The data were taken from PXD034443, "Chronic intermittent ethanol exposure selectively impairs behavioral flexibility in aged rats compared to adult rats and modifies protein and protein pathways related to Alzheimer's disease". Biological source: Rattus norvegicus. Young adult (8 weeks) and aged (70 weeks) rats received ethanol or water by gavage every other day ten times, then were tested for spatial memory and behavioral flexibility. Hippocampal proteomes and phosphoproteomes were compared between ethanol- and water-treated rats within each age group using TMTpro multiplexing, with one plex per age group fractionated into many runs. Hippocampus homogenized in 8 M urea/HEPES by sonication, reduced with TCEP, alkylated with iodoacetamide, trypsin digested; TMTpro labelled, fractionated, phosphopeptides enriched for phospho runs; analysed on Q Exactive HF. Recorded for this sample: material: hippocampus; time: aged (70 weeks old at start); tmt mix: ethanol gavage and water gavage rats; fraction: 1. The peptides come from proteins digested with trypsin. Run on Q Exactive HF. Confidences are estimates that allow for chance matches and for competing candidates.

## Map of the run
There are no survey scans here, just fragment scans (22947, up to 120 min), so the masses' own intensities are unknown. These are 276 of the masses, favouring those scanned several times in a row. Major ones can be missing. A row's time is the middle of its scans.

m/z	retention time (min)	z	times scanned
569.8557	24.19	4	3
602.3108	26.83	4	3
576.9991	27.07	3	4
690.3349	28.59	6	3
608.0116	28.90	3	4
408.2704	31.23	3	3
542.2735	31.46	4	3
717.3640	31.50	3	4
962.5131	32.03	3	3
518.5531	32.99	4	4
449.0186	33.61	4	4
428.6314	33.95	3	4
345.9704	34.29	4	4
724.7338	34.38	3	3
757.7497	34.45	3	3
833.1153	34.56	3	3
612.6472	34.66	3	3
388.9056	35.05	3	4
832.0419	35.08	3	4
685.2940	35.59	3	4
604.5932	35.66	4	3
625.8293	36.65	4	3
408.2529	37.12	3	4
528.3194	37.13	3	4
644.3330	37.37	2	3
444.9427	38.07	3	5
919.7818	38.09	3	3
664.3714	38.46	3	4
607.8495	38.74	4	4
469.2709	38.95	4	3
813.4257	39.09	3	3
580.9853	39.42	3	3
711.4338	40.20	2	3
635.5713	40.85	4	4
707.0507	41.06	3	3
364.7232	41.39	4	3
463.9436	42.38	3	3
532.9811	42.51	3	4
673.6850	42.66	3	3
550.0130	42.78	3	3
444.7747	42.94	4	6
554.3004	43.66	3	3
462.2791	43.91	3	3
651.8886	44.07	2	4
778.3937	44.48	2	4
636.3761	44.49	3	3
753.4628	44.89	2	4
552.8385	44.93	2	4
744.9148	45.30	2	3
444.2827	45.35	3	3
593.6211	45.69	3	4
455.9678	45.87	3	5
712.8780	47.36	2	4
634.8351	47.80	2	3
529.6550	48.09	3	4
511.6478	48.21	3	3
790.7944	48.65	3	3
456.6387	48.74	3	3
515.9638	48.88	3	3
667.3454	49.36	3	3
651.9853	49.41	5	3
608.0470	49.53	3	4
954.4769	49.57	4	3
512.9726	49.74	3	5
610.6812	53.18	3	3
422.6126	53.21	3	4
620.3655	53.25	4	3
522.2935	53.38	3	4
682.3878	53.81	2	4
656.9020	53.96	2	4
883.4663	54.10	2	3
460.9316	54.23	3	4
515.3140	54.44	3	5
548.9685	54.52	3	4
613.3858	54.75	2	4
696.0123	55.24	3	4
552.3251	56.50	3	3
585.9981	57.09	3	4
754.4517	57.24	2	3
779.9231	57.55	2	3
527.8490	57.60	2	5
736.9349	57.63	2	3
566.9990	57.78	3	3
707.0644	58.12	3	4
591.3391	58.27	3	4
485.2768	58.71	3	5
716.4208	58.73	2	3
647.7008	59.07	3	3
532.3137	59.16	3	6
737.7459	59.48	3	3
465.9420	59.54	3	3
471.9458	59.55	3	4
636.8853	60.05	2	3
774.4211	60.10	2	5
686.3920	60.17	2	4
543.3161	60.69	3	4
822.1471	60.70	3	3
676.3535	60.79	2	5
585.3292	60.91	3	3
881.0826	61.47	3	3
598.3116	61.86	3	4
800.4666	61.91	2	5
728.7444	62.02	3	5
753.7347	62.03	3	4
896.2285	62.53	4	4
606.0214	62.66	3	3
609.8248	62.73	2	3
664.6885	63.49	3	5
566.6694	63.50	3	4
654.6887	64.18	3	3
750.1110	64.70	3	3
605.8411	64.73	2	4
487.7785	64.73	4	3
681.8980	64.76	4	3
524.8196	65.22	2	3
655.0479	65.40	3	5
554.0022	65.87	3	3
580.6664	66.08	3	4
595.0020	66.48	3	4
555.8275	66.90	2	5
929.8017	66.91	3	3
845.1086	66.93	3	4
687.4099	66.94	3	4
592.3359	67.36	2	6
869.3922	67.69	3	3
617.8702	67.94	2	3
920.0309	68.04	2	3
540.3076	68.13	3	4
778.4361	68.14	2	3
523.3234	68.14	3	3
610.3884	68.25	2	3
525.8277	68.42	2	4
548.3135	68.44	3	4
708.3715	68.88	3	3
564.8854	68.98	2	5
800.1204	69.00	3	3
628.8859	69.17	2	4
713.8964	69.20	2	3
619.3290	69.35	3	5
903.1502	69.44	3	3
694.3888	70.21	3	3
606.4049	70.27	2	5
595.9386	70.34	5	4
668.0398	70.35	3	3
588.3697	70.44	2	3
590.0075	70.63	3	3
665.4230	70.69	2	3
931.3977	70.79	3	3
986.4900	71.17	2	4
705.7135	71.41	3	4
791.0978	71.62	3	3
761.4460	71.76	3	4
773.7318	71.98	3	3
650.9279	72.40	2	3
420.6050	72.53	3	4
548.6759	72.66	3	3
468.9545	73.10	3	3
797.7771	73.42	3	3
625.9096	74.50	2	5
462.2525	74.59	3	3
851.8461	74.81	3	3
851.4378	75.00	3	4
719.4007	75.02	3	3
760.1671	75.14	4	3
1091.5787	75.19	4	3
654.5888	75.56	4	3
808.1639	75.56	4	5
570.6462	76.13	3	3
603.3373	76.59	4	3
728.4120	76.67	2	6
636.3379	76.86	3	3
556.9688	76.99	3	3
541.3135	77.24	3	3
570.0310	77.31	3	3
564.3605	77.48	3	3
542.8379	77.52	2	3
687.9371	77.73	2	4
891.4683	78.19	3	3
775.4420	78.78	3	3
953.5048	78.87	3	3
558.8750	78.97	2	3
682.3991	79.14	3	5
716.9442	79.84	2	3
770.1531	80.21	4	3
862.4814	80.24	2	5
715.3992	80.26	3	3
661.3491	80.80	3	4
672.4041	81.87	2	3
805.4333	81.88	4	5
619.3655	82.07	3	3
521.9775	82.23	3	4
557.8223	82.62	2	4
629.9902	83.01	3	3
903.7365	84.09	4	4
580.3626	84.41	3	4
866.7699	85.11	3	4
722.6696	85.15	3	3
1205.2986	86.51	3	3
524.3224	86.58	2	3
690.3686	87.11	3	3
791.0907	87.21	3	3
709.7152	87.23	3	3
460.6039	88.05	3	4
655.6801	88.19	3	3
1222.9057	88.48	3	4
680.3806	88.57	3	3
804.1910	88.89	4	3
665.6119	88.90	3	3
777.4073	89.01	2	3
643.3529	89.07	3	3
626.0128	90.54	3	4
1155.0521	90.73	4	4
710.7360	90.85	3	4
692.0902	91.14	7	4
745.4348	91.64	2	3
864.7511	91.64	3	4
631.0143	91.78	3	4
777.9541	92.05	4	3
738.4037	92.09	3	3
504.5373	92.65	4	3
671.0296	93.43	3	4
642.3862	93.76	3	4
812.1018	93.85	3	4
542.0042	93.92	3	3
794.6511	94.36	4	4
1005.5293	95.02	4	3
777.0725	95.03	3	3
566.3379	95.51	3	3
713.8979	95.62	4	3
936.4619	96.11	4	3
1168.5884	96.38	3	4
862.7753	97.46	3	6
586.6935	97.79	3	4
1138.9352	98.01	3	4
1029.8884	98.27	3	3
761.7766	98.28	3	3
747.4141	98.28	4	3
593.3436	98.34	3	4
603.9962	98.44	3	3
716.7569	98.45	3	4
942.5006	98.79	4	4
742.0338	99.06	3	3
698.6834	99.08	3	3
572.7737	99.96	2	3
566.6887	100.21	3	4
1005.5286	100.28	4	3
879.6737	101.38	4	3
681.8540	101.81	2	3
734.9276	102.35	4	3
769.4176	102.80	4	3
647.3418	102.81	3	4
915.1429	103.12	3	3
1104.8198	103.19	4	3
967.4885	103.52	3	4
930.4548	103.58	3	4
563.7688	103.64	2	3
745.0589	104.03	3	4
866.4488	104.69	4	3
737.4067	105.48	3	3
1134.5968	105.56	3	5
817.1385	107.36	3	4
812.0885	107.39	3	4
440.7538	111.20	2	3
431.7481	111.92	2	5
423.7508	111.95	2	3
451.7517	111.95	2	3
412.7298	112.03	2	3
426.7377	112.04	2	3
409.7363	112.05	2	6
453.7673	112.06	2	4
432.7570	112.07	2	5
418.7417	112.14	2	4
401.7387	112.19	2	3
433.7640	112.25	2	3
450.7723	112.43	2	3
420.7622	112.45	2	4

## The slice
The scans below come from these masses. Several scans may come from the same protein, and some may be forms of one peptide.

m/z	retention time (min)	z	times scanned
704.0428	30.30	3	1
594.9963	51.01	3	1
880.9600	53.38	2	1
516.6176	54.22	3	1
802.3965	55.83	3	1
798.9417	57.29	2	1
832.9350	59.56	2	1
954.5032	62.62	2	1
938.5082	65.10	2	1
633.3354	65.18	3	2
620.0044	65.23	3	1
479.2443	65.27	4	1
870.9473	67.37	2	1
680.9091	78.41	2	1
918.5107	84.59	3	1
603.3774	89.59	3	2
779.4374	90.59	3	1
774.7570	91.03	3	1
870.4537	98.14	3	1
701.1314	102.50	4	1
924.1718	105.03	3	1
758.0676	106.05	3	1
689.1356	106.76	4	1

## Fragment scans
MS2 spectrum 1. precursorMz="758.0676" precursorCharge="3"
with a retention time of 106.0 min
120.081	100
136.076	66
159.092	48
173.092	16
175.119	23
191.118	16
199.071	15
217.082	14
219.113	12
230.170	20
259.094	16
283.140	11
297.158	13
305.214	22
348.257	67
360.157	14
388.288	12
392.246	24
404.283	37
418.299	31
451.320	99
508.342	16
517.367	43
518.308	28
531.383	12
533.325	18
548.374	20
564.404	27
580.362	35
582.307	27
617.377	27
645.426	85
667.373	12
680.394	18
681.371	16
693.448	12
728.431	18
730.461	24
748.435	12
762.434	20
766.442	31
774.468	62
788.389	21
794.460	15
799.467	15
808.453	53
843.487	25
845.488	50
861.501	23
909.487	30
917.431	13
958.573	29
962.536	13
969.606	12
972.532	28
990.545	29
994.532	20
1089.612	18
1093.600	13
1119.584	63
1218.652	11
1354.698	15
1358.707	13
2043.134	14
Peak identities: 175.119 is y1, 582.307 is y4, 681.371 is y5, 794.460 is y6, 909.487 is y7, 404.283 is b1, 517.367 is b2, 645.426 is b3, 774.468 is b4, 861.501 is b5, 990.545 is b6, 1119.584 is b7, 518.308 is y4-CH4SO, 617.377 is y5-CH4SO, 730.461 is y6-CH4SO, 845.488 is y7-CH4SO, 958.573 is y8-CH4SO, 1089.612 is y9-CH4SO, 1218.652 is y10-CH4SO, 843.487 is b5-H2O, 972.532 is b6-H2O, 360.157 is MLD internal, 120.081 is imm(F), 305.214 is intact tag
Proposed sequence: (+304.21)-VLQESEEMLDLVFLM(+15.99)R
How sure: 0.99
Source protein: Neogenin (Neo1, P97603)

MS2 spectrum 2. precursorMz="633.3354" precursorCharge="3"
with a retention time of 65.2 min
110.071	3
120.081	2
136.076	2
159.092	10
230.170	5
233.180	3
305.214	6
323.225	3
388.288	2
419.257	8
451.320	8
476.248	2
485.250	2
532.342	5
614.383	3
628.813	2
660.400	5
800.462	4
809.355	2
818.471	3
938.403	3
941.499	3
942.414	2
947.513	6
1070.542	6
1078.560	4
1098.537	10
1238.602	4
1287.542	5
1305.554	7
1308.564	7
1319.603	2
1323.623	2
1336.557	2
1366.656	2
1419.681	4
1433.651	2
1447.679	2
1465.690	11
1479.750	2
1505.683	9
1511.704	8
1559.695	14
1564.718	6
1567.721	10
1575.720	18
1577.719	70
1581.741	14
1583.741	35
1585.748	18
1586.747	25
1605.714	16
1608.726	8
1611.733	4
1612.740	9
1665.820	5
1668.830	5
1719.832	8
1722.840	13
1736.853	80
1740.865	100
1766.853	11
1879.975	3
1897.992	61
Peak identities: 451.320 is y1, 614.383 is y2, 800.462 is y3, 476.248 is y4++, 1238.602 is y7, 1366.656 is y8, 1479.750 is y9, 419.257 is b1, 532.342 is b2, 660.400 is b3, 818.471 is b5, 947.513 is b6, 1098.537 is b7, 1447.679 is b9, 1070.542 is a7, 1419.681 is a9, 1897.992 is precursor, 136.076 is imm(Y), 159.092 is imm(W), 305.214 is intact tag
Proposed sequence: (+304.21)-NLQSAEEWYK(+304.21) plus a sodium ion in place of a proton (+21.982 Da), site not determined
How sure: 0.40
Source protein: Alpha-internexin (Ina, P23565), if the peptide is right

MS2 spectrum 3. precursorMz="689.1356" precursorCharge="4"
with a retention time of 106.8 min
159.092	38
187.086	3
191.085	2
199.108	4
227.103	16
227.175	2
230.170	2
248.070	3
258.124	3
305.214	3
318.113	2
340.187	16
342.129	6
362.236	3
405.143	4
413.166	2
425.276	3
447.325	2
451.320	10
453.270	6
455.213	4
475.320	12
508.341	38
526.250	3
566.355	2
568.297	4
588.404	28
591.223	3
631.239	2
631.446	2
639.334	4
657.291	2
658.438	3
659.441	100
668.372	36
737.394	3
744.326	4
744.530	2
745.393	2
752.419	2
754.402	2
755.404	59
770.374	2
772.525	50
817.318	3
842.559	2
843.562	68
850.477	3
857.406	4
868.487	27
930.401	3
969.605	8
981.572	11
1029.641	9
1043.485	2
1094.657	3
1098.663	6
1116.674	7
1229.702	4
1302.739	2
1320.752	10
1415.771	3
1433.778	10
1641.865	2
Peak identities: 451.320 is y1, 508.341 is y2, 668.372 is y3, 755.404 is y4, 868.487 is y5, 981.572 is y6, 1094.657 is y7, 1320.752 is y9, 362.236 is b1, 475.320 is b2, 588.404 is b3, 659.441 is b4, 772.525 is b5, 843.562 is b6, 1029.641 is b7, 1116.674 is b8, 1433.778 is b11, 737.394 is y4-H2O, 850.477 is y5-H2O, 1302.739 is y9-H2O, 745.393 is y11-NH3++, 1098.663 is b8-H2O, 1229.702 is b9-H2O, 1415.771 is b11-H2O, 1641.865 is b13-H2O, 447.325 is a2, 631.446 is a4, 744.530 is a5, 199.108 is PE-CO internal, 227.103 is PE internal, 227.175 is IL internal, 248.070 is SC(+57.02) internal, 258.124 is AW internal, 318.113 is MAD internal, 340.187 is PEL internal, 342.129 is DPE internal, 405.143 is SMAD internal, 413.166 is ADPE internal, 453.270 is PELL internal, 455.213 is DPEL internal, 566.355 is PELLL internal, 159.092 is imm(W), 305.214 is intact tag
Proposed sequence: (+304.21)-GILAIAWSMADPELLLSC(+57.02)GK(+304.21)
How sure: 0.99
Source protein: Protein transport protein Sec31A (Sec31a, Q9Z2Q1)

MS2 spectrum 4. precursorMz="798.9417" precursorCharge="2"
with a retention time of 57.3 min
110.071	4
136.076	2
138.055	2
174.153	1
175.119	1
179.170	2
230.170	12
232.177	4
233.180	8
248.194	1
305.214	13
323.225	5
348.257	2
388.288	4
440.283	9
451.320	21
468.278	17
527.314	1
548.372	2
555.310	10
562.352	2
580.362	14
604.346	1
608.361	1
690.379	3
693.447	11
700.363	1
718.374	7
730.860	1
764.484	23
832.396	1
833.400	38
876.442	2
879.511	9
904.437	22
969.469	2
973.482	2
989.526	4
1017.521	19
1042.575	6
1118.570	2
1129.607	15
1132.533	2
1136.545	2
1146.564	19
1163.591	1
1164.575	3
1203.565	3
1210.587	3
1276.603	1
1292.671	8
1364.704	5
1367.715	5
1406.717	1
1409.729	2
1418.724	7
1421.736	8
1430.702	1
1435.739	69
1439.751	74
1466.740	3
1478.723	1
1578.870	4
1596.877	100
Peak identities: 451.320 is y1, 580.362 is y2, 693.447 is y3, 764.484 is y4, 879.511 is y5, 1042.575 is y6, 1129.607 is y7, 468.278 is b1, 555.310 is b2, 718.374 is b3, 833.400 is b4, 904.437 is b5, 1017.521 is b6, 1146.564 is b7, 562.352 is y2-H2O, 700.363 is b3-H2O, 440.283 is a1, 527.314 is a2, 690.379 is a3, 876.442 is a5, 989.526 is a6, 1118.570 is a7, 1596.877 is precursor, 136.076 is imm(Y), 305.214 is intact tag
Proposed sequence: (+304.21)-YSYDALEK(+304.21)
How sure: 0.99
Source protein: Endoplasmic reticulum transmembrane helix translocase (Atp13a1, A6KAB6)

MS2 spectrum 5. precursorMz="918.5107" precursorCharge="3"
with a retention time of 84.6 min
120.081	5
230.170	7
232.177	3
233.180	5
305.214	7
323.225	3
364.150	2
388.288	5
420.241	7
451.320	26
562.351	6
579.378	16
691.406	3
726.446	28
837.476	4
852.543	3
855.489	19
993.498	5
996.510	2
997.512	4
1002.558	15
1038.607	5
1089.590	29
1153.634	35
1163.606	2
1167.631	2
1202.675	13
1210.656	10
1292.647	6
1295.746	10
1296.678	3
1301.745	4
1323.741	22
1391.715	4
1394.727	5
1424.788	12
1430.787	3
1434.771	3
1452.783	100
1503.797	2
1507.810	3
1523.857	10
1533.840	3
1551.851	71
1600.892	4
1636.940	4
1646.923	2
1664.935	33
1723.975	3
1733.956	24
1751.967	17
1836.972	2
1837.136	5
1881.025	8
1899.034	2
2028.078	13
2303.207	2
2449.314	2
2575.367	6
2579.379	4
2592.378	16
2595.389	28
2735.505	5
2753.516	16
Peak identities: 451.320 is y1, 579.378 is y2, 726.446 is y3, 855.489 is y4, 1002.558 is y5, 1089.590 is y6, 1202.675 is y7, 1301.745 is y8, 1430.787 is y9, 1600.892 is y11, 420.241 is b1, 852.543 is b2, 1038.607 is b4, 1153.634 is b5, 1210.656 is b6, 1323.741 is b7, 1452.783 is b8, 1551.851 is b9, 1664.935 is b10, 1751.967 is b11, 1899.034 is b12, 2028.078 is b13, 2303.207 is b15, 562.351 is y2-NH3, 837.476 is y4-H2O, 1434.771 is b8-H2O, 1533.840 is b9-H2O, 1646.923 is b10-H2O, 1733.956 is b11-H2O, 1881.025 is b12-H2O, 1295.746 is a7, 1424.788 is a8, 1523.857 is a9, 1636.940 is a10, 1723.975 is a11, 2753.516 is precursor, 364.150 is SFE internal, 120.081 is imm(F), 305.214 is intact tag
Proposed sequence: (+304.21)-DK(+304.21)GEDGLEVLSFEFQK(+304.21)
How sure: 0.99
Source protein: Endoplasmic reticulum transmembrane helix translocase (Atp13a1, A6KAB6)

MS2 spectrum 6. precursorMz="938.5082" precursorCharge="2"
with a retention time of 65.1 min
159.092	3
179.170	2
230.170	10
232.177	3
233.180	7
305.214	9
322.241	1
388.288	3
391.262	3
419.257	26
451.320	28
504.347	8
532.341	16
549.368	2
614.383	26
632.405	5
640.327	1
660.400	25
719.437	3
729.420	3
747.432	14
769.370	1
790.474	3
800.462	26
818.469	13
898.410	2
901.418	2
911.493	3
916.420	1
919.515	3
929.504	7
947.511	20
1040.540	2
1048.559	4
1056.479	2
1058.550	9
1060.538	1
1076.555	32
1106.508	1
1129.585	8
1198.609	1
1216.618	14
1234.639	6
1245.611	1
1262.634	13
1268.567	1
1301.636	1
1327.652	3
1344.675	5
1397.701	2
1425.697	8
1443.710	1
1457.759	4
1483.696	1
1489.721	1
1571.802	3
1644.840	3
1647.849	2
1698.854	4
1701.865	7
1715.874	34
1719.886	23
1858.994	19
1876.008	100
Peak identities: 451.320 is y1, 614.383 is y2, 800.462 is y3, 929.504 is y4, 1058.550 is y5, 1129.585 is y6, 1216.618 is y7, 1344.675 is y8, 1457.759 is y9, 419.257 is b1, 532.341 is b2, 660.400 is b3, 747.432 is b4, 818.469 is b5, 947.511 is b6, 1076.555 is b7, 1262.634 is b8, 1425.697 is b9, 911.493 is y4-H2O, 1040.540 is y5-H2O, 1198.609 is y7-H2O, 1327.652 is y8-NH3, 729.420 is b4-H2O, 1245.611 is b8-NH3, 391.262 is a1, 504.347 is a2, 632.405 is a3, 719.437 is a4, 790.474 is a5, 919.515 is a6, 1048.559 is a7, 1234.639 is a8, 1397.701 is a9, 1876.008 is precursor, 159.092 is imm(W), 305.214 is intact tag
Proposed sequence: (+304.21)-NLQSAEEWYK(+304.21)
How sure: 0.99
Source protein: Alpha-internexin (Ina, P23565)

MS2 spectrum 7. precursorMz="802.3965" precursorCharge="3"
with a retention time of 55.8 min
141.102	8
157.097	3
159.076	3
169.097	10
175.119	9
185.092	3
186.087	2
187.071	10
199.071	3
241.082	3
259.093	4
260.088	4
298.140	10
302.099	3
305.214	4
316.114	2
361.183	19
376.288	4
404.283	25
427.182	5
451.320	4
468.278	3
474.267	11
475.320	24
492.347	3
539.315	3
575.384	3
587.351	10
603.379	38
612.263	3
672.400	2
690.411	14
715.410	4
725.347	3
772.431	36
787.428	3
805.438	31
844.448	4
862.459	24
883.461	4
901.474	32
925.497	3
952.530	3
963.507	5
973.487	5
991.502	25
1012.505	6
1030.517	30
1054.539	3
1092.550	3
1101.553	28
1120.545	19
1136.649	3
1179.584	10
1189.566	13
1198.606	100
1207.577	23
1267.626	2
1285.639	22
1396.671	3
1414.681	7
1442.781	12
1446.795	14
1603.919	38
Peak identities: 175.119 is y1, 361.183 is y3, 474.267 is y4, 587.351 is y5, 715.410 is y6, 772.431 is y7, 901.474 is y8, 1030.517 is y9, 1101.553 is y10, 1198.606 is y11, 1285.639 is y12, 1414.681 is y13, 404.283 is b1, 475.320 is b2, 603.379 is b3, 690.411 is b4, 805.438 is b5, 862.459 is b6, 991.502 is b7, 1120.545 is b8, 1207.577 is b9, 883.461 is y8-H2O, 1012.505 is y9-H2O, 1267.626 is y12-H2O, 1396.671 is y13-H2O, 672.400 is b4-H2O, 787.428 is b5-H2O, 844.448 is b6-H2O, 973.487 is b7-H2O, 1189.566 is b9-H2O, 376.288 is a1, 575.384 is a3, 963.507 is a7, 1092.550 is a8, 1179.584 is a9, 141.102 is PA-CO internal, 157.097 is SP-CO internal, 159.076 is GE-CO internal, 169.097 is PA internal, 185.092 is SP internal, 186.087 is GQ internal, 187.071 is GE internal, 241.082 is EE-H2O internal, 259.093 is EE internal, 260.088 is SDG internal, 298.140 is PAE internal, 302.099 is DGE internal, 316.114 is GEE internal, 427.182 is PAEE internal, 612.263 is PAEEGQ internal, 305.214 is intact tag
Proposed sequence: (+304.21)-VAQSDGEESPAEEGQLLGER
How sure: 0.99
Source protein: Protein transport protein Sec31A (Sec31a, Q9Z2Q1)
Looks chimeric with: (+304.21)-YALTGDEVK(+304.21) [z=2] - 451.320 is y1, 539.315 is b2, 925.497 is b6, 952.530 is y6, 1054.539 is b7, 1136.649 is y8

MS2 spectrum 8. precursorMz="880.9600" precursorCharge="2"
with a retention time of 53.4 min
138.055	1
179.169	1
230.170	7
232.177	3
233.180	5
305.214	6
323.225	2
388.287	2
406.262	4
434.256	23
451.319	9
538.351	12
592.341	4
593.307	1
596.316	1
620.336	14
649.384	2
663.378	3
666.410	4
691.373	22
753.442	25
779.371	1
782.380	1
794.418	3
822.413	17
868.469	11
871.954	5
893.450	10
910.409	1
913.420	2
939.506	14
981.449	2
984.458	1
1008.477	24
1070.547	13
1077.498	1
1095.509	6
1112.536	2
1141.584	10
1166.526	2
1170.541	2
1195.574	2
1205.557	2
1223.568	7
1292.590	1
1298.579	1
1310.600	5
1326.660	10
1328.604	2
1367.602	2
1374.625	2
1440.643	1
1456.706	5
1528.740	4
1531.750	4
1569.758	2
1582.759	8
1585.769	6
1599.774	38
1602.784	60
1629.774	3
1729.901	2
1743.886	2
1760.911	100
Peak identities: 451.319 is y1, 538.351 is y2, 666.410 is y3, 753.442 is y4, 868.469 is y5, 939.506 is y6, 1070.547 is y7, 1141.584 is y8, 434.256 is b1, 620.336 is b2, 691.373 is b3, 822.413 is b4, 893.450 is b5, 1008.477 is b6, 1095.509 is b7, 1223.568 is b8, 1310.600 is b9, 649.384 is y3-NH3, 1077.498 is b7-H2O, 1205.557 is b8-H2O, 1292.590 is b9-H2O, 406.262 is a1, 592.341 is a2, 663.378 is a3, 794.418 is a4, 1195.574 is a8, 871.954 is precursor-H2O++, 1760.911 is precursor, 305.214 is intact tag
Proposed sequence: (+304.21)-EWAMADSQSK(+304.21)
How sure: 0.99
Source protein: Amyloid beta precursor like protein 1 (Aplp1, A6J9X4)

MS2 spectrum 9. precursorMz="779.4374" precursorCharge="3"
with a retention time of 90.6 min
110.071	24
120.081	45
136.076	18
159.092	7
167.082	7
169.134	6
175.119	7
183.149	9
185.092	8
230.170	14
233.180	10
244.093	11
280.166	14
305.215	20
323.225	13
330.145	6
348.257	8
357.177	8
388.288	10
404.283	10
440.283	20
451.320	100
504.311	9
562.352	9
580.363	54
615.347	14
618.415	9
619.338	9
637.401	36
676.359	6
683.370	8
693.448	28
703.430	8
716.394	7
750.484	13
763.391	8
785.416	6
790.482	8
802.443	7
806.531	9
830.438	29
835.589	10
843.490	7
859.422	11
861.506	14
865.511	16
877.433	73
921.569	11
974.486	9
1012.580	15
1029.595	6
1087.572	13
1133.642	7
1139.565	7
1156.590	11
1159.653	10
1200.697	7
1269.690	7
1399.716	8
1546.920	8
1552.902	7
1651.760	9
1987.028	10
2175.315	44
Peak identities: 451.320 is y1, 580.363 is y2, 693.448 is y3, 806.531 is y4, 504.311 is b2, 619.338 is b3, 676.359 is b4, 763.391 is b5, 877.433 is b6, 974.486 is b7, 1087.572 is b8, 562.352 is y2-H2O, 859.422 is b6-H2O, 1156.590 is b9-H2O, 348.257 is a1, 357.177 is LQD internal, 305.215 is intact tag
Proposed sequence: (+304.21)-AQDGSNPLSLQDLIEK(+304.21)
How sure: 0.99
Source protein: Protein transport protein Sec31A (Sec31a, Q9Z2Q1)

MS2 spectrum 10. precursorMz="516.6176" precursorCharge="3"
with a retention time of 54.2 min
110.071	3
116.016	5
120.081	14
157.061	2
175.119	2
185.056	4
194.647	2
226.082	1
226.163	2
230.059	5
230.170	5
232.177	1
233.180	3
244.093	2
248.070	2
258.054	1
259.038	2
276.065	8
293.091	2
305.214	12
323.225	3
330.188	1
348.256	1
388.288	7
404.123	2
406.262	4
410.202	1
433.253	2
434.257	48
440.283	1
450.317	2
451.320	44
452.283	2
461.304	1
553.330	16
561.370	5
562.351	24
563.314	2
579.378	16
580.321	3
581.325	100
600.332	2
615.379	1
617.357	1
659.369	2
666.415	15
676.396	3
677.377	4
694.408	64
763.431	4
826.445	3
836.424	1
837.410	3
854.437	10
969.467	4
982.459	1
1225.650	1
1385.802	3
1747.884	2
Peak identities: 451.320 is y1, 226.163 is y1++, 579.378 is y2, 434.257 is b1, 581.325 is b2, 694.408 is b3, 854.437 is b4, 969.467 is b5, 561.370 is y2-H2O, 562.351 is y2-NH3, 677.377 is y3-NH3, 837.410 is y4-NH3, 563.314 is b2-H2O, 676.396 is b3-H2O, 836.424 is b4-H2O, 406.262 is a1, 553.330 is a2, 666.415 is a3, 826.445 is a4, 244.093 is DQ internal, 248.070 is C(+57.02)D-CO internal, 276.065 is C(+57.02)D internal, 404.123 is C(+57.02)DQ internal, 120.081 is imm(F), 305.214 is intact tag
Proposed sequence: (+304.21)-EFLC(+57.02)DQK(+304.21)
How sure: 0.99
Source protein: Allograft inflammatory factor 1-like (Aif1l, A0ABK0LGL3)

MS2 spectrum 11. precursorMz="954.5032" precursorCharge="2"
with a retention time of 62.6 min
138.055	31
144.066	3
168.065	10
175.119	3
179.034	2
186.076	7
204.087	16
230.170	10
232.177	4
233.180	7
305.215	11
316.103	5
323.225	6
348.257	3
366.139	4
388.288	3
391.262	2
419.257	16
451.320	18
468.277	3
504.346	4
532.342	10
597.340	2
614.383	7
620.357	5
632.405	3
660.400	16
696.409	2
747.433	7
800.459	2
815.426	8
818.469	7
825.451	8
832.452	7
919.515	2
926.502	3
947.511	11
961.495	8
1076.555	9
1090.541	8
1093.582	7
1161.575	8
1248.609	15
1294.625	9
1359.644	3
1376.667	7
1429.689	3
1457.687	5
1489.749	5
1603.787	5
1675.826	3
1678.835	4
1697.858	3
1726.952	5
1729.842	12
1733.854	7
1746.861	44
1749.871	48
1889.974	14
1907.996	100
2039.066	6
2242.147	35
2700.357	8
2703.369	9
Compared with scan 6, this peptide measures about 31.99 Da heavier. The peaks in common include that scan's b2, b3, b4, b5, b6, b7, y1 and y2. Shifted by that mass: that scan's b8 to 1294.625, b9 to 1457.687, y3 to 832.452, y4 to 961.495, y5 to 1090.541.
Peak identities: 451.320 is y1, 614.383 is y2, 832.452 is y3, 961.495 is y4, 1090.541 is y5, 1161.575 is y6, 1248.609 is y7, 1376.667 is y8, 1489.749 is y9, 419.257 is b1, 532.342 is b2, 660.400 is b3, 747.433 is b4, 818.469 is b5, 947.511 is b6, 1076.555 is b7, 1294.625 is b8, 1457.687 is b9, 815.426 is y3-NH3, 1359.644 is y8-NH3, 800.459 is b5-H2O, 391.262 is a1, 504.346 is a2, 632.405 is a3, 919.515 is a6, 1429.689 is a9, 1907.996 is precursor, 305.215 is intact tag
Proposed sequence: (+304.21)-NLQSAEEW(+31.99)YK(+304.21)
How sure: 0.90
Source protein: Alpha-internexin (Ina, P23565)

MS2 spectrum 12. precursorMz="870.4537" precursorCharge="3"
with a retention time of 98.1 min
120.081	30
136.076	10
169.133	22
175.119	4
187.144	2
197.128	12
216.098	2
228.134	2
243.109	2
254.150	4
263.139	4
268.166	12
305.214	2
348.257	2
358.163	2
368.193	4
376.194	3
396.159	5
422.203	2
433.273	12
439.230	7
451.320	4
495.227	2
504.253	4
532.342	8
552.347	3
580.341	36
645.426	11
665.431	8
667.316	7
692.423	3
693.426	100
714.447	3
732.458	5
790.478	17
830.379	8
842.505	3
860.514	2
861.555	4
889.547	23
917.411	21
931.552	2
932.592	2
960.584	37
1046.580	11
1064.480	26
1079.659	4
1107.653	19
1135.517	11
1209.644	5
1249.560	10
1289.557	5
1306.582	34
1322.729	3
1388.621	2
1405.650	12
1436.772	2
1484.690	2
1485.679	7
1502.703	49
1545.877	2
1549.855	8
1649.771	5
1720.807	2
Peak identities: 175.119 is y1, 376.194 is y3, 504.253 is y4, 667.316 is y5, 830.379 is y6, 917.411 is y7, 1064.480 is y8, 1135.517 is y9, 1249.560 is y10, 1306.582 is y11, 1405.650 is y12, 1502.703 is y13, 1649.771 is y14, 1720.807 is y15, 433.273 is b1, 580.341 is b2, 693.426 is b3, 790.478 is b4, 889.547 is b5, 960.584 is b6, 1107.653 is b7, 1545.877 is b12, 1289.557 is y11-NH3, 1388.621 is y12-NH3, 1484.690 is y13-H2O, 1485.679 is y13-NH3, 552.347 is a2, 665.431 is a3, 861.555 is a5, 932.592 is a6, 1079.659 is a7, 169.133 is PV-CO internal, 197.128 is PV internal, 216.098 is QS internal, 243.109 is GNA internal, 254.150 is PVG internal, 268.166 is PVA internal, 368.193 is PVGN internal, 439.230 is PVGNA internal, 120.081 is imm(F), 136.076 is imm(Y), 305.214 is intact tag
Proposed sequence: (+304.21)-QFLPVAFPVGNAFSYYQSNR
How sure: 0.99
Source protein: Endoplasmic reticulum transmembrane helix translocase (Atp13a1, A6KAB6)

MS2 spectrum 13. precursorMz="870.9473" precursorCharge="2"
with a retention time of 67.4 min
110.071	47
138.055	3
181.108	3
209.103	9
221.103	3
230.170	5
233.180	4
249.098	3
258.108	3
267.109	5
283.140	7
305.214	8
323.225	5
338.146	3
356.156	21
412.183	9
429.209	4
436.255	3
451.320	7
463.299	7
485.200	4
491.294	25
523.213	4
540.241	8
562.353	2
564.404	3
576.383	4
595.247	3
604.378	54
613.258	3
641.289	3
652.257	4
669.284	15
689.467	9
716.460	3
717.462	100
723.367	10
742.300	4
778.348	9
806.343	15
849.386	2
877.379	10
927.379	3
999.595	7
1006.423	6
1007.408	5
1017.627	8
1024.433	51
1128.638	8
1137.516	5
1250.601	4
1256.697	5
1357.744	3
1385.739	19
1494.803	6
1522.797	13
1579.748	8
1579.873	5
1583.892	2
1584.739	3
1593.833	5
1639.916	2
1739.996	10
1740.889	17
Peak identities: 356.156 is y3, 485.200 is y4, 613.258 is y5, 742.300 is y6, 927.379 is y8, 1024.433 is y9, 1137.516 is y10, 1250.601 is y11, 491.294 is b1, 604.378 is b2, 717.462 is b3, 999.595 is b6, 1128.638 is b7, 1256.697 is b8, 1385.739 is b9, 1522.797 is b10, 1593.833 is b11, 338.146 is y3-H2O, 595.247 is y5-H2O, 1006.423 is y9-H2O, 1007.408 is y9-NH3, 463.299 is a1, 576.383 is a2, 689.467 is a3, 1357.744 is a9, 1494.803 is a10, 1740.889 is precursor, 181.108 is HA-CO internal, 209.103 is HA internal, 249.098 is EH-H2O internal, 258.108 is QE internal, 267.109 is EH internal, 283.140 is PGQ internal, 412.183 is PGQE internal, 540.241 is PGQEQ internal, 669.284 is PGQEQE internal, 110.071 is imm(H), 305.214 is intact tag
Proposed sequence: (+304.21)-WLIPGQEQEHAE
How sure: 0.99
Source protein: Thioredoxin domain-containing protein 15 (Txndc15, Q5BJT4)

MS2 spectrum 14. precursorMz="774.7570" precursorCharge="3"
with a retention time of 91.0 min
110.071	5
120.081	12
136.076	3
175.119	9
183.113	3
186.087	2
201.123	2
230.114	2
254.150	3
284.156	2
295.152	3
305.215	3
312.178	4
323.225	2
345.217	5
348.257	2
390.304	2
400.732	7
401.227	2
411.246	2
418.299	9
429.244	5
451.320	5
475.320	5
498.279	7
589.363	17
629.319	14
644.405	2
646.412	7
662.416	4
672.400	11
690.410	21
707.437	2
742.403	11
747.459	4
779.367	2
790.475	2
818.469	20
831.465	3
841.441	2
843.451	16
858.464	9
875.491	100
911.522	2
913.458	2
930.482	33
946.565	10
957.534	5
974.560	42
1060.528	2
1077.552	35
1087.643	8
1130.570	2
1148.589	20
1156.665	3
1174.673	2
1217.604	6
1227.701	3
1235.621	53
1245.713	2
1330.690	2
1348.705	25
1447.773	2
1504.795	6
Peak identities: 175.119 is y1, 312.178 is y2, 411.246 is y3, 498.279 is y4, 629.319 is y5, 742.403 is y6, 843.451 is y7, 930.482 is y8, 1077.552 is y9, 1148.589 is y10, 1235.621 is y11, 1348.705 is y12, 1447.773 is y13, 1504.795 is y14, 418.299 is b1, 475.320 is b2, 589.363 is b3, 690.410 is b4, 818.469 is b5, 875.491 is b6, 974.560 is b7, 1087.643 is b8, 1174.673 is b9, 1245.713 is b10, 295.152 is y2-NH3, 913.458 is y8-NH3, 1060.528 is y9-NH3, 1130.570 is y10-H2O, 1217.604 is y11-H2O, 1330.690 is y12-H2O, 672.400 is b4-H2O, 858.464 is b6-NH3, 957.534 is b7-NH3, 1156.665 is b9-H2O, 1227.701 is b10-H2O, 390.304 is a1, 662.416 is a4, 790.475 is a5, 946.565 is a7, 183.113 is IS-H2O internal, 186.087 is QG internal, 201.123 is IS internal, 230.114 is TQ internal, 110.071 is imm(H), 120.081 is imm(F), 305.215 is intact tag
Proposed sequence: (+304.21)-LGNTQGVISAFSTIMSVHR
How sure: 0.99
Source protein: ATP synthase peripheral stalk subunit OSCP, mitochondrial (Atp5po, Q06647)

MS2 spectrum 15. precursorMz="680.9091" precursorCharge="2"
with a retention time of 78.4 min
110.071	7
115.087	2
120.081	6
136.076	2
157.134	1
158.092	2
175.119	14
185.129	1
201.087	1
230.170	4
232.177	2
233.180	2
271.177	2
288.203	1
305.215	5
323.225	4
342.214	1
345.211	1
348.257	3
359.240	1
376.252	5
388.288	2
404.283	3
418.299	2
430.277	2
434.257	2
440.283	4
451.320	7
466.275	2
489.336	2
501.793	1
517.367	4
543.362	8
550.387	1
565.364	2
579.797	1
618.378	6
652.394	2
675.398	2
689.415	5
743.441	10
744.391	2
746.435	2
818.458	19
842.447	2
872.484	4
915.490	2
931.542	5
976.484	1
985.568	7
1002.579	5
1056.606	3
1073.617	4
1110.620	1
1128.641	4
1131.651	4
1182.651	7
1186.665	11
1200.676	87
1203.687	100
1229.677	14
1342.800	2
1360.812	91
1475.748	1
Peak identities: 175.119 is y1, 288.203 is y2, 359.240 is y3, 430.277 is y4, 543.362 is y5, 743.441 is y7, 872.484 is y8, 985.568 is y9, 376.252 is b1, 489.336 is b2, 618.378 is b3, 689.415 is b4, 818.458 is b5, 931.542 is b6, 1002.579 is b7, 1073.617 is b8, 158.092 is y1-NH3, 271.177 is y2-NH3, 342.214 is y3-NH3, 348.257 is a1, 1360.812 is precursor, 305.215 is intact tag
Proposed sequence: (+304.21)-ALEAELAALR
How sure: 0.99
Source protein: Alpha-internexin (Ina, P23565)

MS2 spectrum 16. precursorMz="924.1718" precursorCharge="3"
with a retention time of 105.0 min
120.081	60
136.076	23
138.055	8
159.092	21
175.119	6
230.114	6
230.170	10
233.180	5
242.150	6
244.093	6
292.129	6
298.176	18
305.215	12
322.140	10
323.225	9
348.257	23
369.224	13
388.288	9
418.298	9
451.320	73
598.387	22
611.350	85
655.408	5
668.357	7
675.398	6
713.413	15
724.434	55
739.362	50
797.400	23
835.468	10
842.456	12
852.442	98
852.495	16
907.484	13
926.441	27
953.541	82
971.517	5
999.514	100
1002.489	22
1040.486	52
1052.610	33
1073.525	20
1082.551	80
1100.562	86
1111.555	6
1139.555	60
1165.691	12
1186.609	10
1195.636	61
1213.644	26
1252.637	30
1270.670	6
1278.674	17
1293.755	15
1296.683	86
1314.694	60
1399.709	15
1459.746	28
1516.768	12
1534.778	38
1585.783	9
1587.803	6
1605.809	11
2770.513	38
Peak identities: 451.320 is y1, 611.350 is y2, 724.434 is y3, 852.495 is y4, 953.541 is y5, 1052.610 is y6, 1165.691 is y7, 1293.755 is y9, 739.362 is b4, 852.442 is b5, 999.514 is b6, 1100.562 is b7, 1213.644 is b8, 1314.694 is b9, 1534.778 is b11, 1605.809 is b12, 835.468 is y4-NH3, 1082.551 is b7-H2O, 1195.636 is b8-H2O, 1296.683 is b9-H2O, 1459.746 is b10-H2O, 1516.768 is b11-H2O, 1587.803 is b12-H2O, 971.517 is a6, 2770.513 is precursor, 230.114 is TQ internal, 242.150 is QL internal, 292.129 is YGA internal, 322.140 is TYG internal, 120.081 is imm(F), 136.076 is imm(Y), 305.215 is intact tag
Proposed sequence: (+304.21)-MSSELFTLTYGALVTQLC(+57.02)K(+304.21)
How sure: 0.99
Source protein: Trafficking protein particle complex subunit 3 (Trappc3, Q5U1Z2)
Looks chimeric with: (+304.21)-EFSEENVLFWLAC(+57.02)EDFK(+304.21) [z=3] - 598.387 is y2, 668.357 is b3, 713.413 is y3, 797.400 is b4, 842.456 is y4, 926.441 is b5, 1002.489 is y5, 1040.486 is b6, 1073.525 is y6, 1139.555 is b7, 1186.609 is y7, 1252.637 is b8, 1399.709 is b9, 1585.783 is b10

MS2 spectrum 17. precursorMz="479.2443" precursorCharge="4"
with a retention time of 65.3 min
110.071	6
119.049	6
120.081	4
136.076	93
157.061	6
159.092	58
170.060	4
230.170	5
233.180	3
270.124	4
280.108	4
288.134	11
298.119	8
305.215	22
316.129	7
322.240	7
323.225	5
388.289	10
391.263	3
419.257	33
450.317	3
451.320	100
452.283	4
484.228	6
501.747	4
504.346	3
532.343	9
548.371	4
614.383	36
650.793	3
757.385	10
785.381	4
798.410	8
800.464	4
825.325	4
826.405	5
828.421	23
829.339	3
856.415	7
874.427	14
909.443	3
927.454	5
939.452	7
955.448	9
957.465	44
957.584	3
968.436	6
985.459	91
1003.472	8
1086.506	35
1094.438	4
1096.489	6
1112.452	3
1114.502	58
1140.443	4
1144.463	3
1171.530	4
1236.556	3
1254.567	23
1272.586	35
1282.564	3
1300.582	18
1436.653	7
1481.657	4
Peak identities: no assignments
Proposed sequence: not identified

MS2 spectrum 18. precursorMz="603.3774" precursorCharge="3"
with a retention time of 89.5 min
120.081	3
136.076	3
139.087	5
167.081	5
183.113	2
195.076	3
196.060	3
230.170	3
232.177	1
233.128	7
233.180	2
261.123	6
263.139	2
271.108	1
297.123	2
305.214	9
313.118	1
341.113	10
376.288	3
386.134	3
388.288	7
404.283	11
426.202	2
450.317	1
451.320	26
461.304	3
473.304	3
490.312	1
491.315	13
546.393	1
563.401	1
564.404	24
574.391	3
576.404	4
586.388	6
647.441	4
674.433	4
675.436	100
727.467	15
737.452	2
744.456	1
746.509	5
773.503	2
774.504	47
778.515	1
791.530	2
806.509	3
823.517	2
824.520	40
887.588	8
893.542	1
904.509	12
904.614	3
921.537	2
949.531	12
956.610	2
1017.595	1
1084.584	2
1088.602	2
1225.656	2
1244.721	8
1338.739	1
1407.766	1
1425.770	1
Peak identities: 451.320 is y1, 564.404 is y2, 727.467 is y3, 824.520 is y4, 921.537 is y5, 404.283 is b1, 491.315 is b2, 675.436 is b4, 774.504 is b5, 887.588 is b6, 1244.721 is b9, 546.393 is y2-H2O, 806.509 is y4-H2O, 904.509 is y5-NH3, 1017.595 is y6-NH3, 473.304 is b2-H2O, 586.388 is b3-H2O, 376.288 is a1, 576.404 is a3, 647.441 is a4, 746.509 is a5, 167.081 is N(-17.03)P-CO internal, 195.076 is N(-17.03)P internal, 233.128 is PY-CO internal, 261.123 is PY internal, 136.076 is imm(Y), 305.214 is intact tag
Proposed sequence: (+304.21)-VSLAVLN(-17.03)PYIK(+304.21)
How sure: 0.90
Source protein: ATP synthase peripheral stalk subunit OSCP, mitochondrial (Atp5po, Q06647)

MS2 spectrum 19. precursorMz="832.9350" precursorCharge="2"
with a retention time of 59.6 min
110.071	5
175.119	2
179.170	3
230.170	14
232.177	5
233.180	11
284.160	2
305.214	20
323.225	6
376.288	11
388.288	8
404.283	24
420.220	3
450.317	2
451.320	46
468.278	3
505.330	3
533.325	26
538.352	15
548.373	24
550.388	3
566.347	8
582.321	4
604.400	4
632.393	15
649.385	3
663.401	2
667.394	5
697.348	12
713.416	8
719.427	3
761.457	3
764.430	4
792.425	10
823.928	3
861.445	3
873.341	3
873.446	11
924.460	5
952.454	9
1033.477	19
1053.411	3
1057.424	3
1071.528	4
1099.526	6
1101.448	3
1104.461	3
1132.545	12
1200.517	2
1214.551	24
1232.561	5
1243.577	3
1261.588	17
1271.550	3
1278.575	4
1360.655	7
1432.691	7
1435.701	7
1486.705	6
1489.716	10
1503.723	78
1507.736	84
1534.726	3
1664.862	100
Peak identities: 451.320 is y1, 566.347 is y2, 713.416 is y3, 873.446 is y4, 1033.477 is y5, 1132.545 is y6, 1261.588 is y7, 404.283 is b1, 533.325 is b2, 632.393 is b3, 792.425 is b4, 952.454 is b5, 1099.526 is b6, 1214.551 is b7, 1243.577 is y7-H2O, 376.288 is a1, 505.330 is a2, 604.400 is a3, 764.430 is a4, 924.460 is a5, 1071.528 is a6, 823.928 is precursor-H2O++, 1664.862 is precursor, 305.214 is intact tag
Proposed sequence: (+304.21)-VEVC(+57.02)C(+57.02)FDK(+304.21)
How sure: 0.99
Source protein: Endoplasmic reticulum transmembrane helix translocase (Atp13a1, A6KAB6)

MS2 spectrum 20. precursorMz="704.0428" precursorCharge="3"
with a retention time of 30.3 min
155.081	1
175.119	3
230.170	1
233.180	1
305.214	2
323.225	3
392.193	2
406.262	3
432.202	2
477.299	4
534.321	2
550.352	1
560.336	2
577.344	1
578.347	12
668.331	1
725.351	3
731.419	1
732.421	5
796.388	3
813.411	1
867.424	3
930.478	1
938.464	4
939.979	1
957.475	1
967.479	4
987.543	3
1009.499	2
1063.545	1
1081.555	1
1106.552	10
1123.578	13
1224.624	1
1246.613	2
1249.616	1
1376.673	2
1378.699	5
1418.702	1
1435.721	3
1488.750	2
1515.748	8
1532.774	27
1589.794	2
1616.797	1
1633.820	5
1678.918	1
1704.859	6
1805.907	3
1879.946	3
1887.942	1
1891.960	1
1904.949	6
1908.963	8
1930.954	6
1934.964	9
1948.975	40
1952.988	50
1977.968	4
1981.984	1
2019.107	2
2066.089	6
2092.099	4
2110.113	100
Peak identities: 175.119 is y1, 432.202 is y3, 813.411 is y7, 1123.578 is y11, 1224.624 is y12, 1378.699 is y14, 1435.721 is y15, 1532.774 is y16, 1633.820 is y17, 1704.859 is y18, 406.262 is b1, 477.299 is b2, 578.347 is b3, 732.421 is b5, 987.543 is b8, 1678.918 is b16, 668.331 is y5-NH3, 725.351 is y6-NH3, 796.388 is y7-NH3, 867.424 is y8-NH3, 938.464 is y9-NH3, 1009.499 is y10-NH3, 1106.552 is y11-NH3, 1418.702 is y15-NH3, 1515.748 is y16-NH3, 1616.797 is y17-NH3, 560.336 is b3-H2O, 550.352 is a3, 2110.113 is precursor, 305.214 is intact tag
Proposed sequence: (+304.21)-TATPGPGTPAAAAGPRPC(+57.02)R
How sure: 0.99
Source protein: Lysophosphatidylglycerol acyltransferase 1 (Lpgat1, F1LTX8)

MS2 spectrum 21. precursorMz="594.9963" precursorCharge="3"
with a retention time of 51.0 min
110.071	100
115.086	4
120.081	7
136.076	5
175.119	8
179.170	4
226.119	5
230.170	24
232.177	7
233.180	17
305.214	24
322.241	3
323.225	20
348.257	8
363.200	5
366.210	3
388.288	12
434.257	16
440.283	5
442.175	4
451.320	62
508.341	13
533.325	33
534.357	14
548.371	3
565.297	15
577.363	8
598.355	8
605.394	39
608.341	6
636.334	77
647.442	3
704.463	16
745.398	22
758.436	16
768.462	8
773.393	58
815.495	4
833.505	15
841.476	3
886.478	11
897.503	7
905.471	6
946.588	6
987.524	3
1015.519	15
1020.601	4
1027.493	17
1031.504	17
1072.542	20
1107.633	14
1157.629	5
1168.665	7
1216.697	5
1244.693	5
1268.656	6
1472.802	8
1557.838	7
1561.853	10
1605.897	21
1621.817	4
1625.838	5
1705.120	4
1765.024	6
Peak identities: 451.320 is y1, 598.355 is y2, 768.462 is y4, 897.503 is y5, 434.257 is b1, 565.297 is b2, 636.334 is b3, 773.393 is b4, 886.478 is b5, 1015.519 is b6, 1072.542 is b7, 534.357 is y2-CH4SO, 647.442 is y3-CH4SO, 704.463 is y4-CH4SO, 833.505 is y5-CH4SO, 946.588 is y6-CH4SO, 1268.656 is b9-CH4SO, 608.341 is a3, 745.398 is a4, 987.524 is a6, 110.071 is imm(H), 305.214 is intact tag
Proposed sequence: (+304.21)-EMAHLEGLM(+15.99)K(+304.21)
How sure: 0.99
Source protein: Neogenin (Neo1, P97603)

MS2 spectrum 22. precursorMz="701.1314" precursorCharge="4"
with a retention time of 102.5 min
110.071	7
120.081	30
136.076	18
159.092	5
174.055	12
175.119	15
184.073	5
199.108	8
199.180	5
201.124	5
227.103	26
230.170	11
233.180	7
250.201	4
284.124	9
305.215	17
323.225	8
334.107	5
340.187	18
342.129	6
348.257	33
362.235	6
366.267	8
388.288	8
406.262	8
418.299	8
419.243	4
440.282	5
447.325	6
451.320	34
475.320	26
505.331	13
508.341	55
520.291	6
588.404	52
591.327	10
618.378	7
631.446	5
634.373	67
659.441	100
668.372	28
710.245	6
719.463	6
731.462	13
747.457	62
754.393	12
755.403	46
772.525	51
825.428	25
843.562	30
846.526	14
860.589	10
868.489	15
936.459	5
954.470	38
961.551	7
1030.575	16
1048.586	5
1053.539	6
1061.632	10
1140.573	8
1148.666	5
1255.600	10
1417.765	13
Relative to scan 3, the neutral mass is about 47.98 Da heavier. Shared peaks include scan 3's b4, b5, b6, y1, y2, y3, y4 and y5.
Peak identities: 451.320 is y1, 508.341 is y2, 668.372 is y3, 755.403 is y4, 868.489 is y5, 362.235 is b1, 475.320 is b2, 588.404 is b3, 659.441 is b4, 772.525 is b5, 843.562 is b6, 1061.632 is b7, 1148.666 is b8, 1417.765 is y10-H2O, 447.325 is a2, 631.446 is a4, 199.108 is PE-CO internal, 201.124 is LS internal, 227.103 is PE internal, 284.124 is ADP internal, 334.107 is M(+15.99)AD internal, 340.187 is PEL internal, 342.129 is DPE internal, 159.092 is imm(W), 305.215 is intact tag
Proposed sequence: (+304.21)-GILAIAW(+31.99)SM(+15.99)ADPELLLSC(+57.02)GK(+304.21)
How sure: 0.80
Next best: (+304.21)-GILAIAW(+31.99)SMADP(+15.99)ELLLSC(+57.02)GK(+304.21), 0.10
Source protein: Protein transport protein Sec31A (Sec31a, Q9Z2Q1)

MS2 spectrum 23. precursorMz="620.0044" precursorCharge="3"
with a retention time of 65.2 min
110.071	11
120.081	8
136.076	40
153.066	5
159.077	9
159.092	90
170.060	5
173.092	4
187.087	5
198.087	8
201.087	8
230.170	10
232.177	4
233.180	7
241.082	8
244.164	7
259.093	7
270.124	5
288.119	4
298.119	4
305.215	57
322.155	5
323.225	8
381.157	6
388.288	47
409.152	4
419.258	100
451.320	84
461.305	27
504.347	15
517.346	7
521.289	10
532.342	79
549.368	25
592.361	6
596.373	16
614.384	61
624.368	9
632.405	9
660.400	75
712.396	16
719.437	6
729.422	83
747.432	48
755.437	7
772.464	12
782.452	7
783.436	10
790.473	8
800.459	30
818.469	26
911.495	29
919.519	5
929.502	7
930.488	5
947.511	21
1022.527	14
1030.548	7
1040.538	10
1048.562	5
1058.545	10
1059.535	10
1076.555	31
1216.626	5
Peak identities: no assignments
Proposed sequence: unassigned

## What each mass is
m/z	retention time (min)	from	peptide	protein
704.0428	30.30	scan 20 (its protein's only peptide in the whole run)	(+304.21)-TATPGPGTPAAAAGPRPC(+57.02)R	Lpgat1 (rests on one peptide)
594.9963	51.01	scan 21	(+304.21)-EMAHLEGLM(+15.99)K(+304.21)	Neo1
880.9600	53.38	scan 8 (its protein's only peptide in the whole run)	(+304.21)-EWAMADSQSK(+304.21)	Aplp1 (rests on one peptide)
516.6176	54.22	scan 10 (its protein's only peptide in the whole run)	(+304.21)-EFLC(+57.02)DQK(+304.21)	Aif1l (rests on one peptide)
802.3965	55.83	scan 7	(+304.21)-VAQSDGEESPAEEGQLLGER	Sec31a
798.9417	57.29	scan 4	(+304.21)-YSYDALEK(+304.21)	Atp13a1
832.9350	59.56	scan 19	(+304.21)-VEVC(+57.02)C(+57.02)FDK(+304.21)	Atp13a1
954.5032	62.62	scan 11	(+304.21)-NLQSAEEW(+31.99)YK(+304.21)	Ina
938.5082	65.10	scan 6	(+304.21)-NLQSAEEWYK(+304.21)	Ina
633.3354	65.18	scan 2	(+304.21)-NLQSAEEWYK(+304.21) + a sodium ion in place of a proton (+21.982 Da) (site open) (only a guess)	Ina, if the peptide is right
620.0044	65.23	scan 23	unknown	-
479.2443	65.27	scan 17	unknown	-
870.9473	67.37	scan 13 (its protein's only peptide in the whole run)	(+304.21)-WLIPGQEQEHAE	Txndc15 (rests on one peptide)
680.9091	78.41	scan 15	(+304.21)-ALEAELAALR	Ina
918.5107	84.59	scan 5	(+304.21)-DK(+304.21)GEDGLEVLSFEFQK(+304.21)	Atp13a1
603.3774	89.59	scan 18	(+304.21)-VSLAVLN(-17.03)PYIK(+304.21)	Atp5po
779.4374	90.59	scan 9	(+304.21)-AQDGSNPLSLQDLIEK(+304.21)	Sec31a
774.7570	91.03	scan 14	(+304.21)-LGNTQGVISAFSTIMSVHR	Atp5po
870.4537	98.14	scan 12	(+304.21)-QFLPVAFPVGNAFSYYQSNR	Atp13a1
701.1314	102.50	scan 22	(+304.21)-GILAIAW(+31.99)SM(+15.99)ADPELLLSC(+57.02)GK(+304.21) (site uncertain)	Sec31a
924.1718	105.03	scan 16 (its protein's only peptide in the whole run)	(+304.21)-MSSELFTLTYGALVTQLC(+57.02)K(+304.21)	Trappc3 (rests on one peptide)
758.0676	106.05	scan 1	(+304.21)-VLQESEEMLDLVFLM(+15.99)R	Neo1
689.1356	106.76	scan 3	(+304.21)-GILAIAWSMADPELLLSC(+57.02)GK(+304.21)	Sec31a

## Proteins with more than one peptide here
- Scans 1 and 21: 2 peptides of Neogenin (Neo1, P97603). These scans cover residues 208-223 and 1360-1369 of its 1377 residues.
- Scans 3, 7, 9 and 22: 3 peptides of Protein transport protein Sec31A (Sec31a, Q9Z2Q1). These scans cover residues 262-281, 523-542 and 708-723 of its 1249 residues.
- Scans 4, 5, 12 and 19: 4 peptides of Endoplasmic reticulum transmembrane helix translocase (Atp13a1, A6KAB6). These scans cover residues 155-170, 173-180, 182-201 and 521-528 of its 1197 residues.
- Scans 6, 11 and 15: 2 peptides of Alpha-internexin (Ina, P23565). These scans cover residues 121-130 and 279-288 of its 505 residues. Scan 2 may belong here too.
- Scans 14 and 18: 2 peptides of ATP synthase peripheral stalk subunit OSCP, mitochondrial (Atp5po, Q06647). These scans cover residues 74-84 and 118-136 of its 213 residues.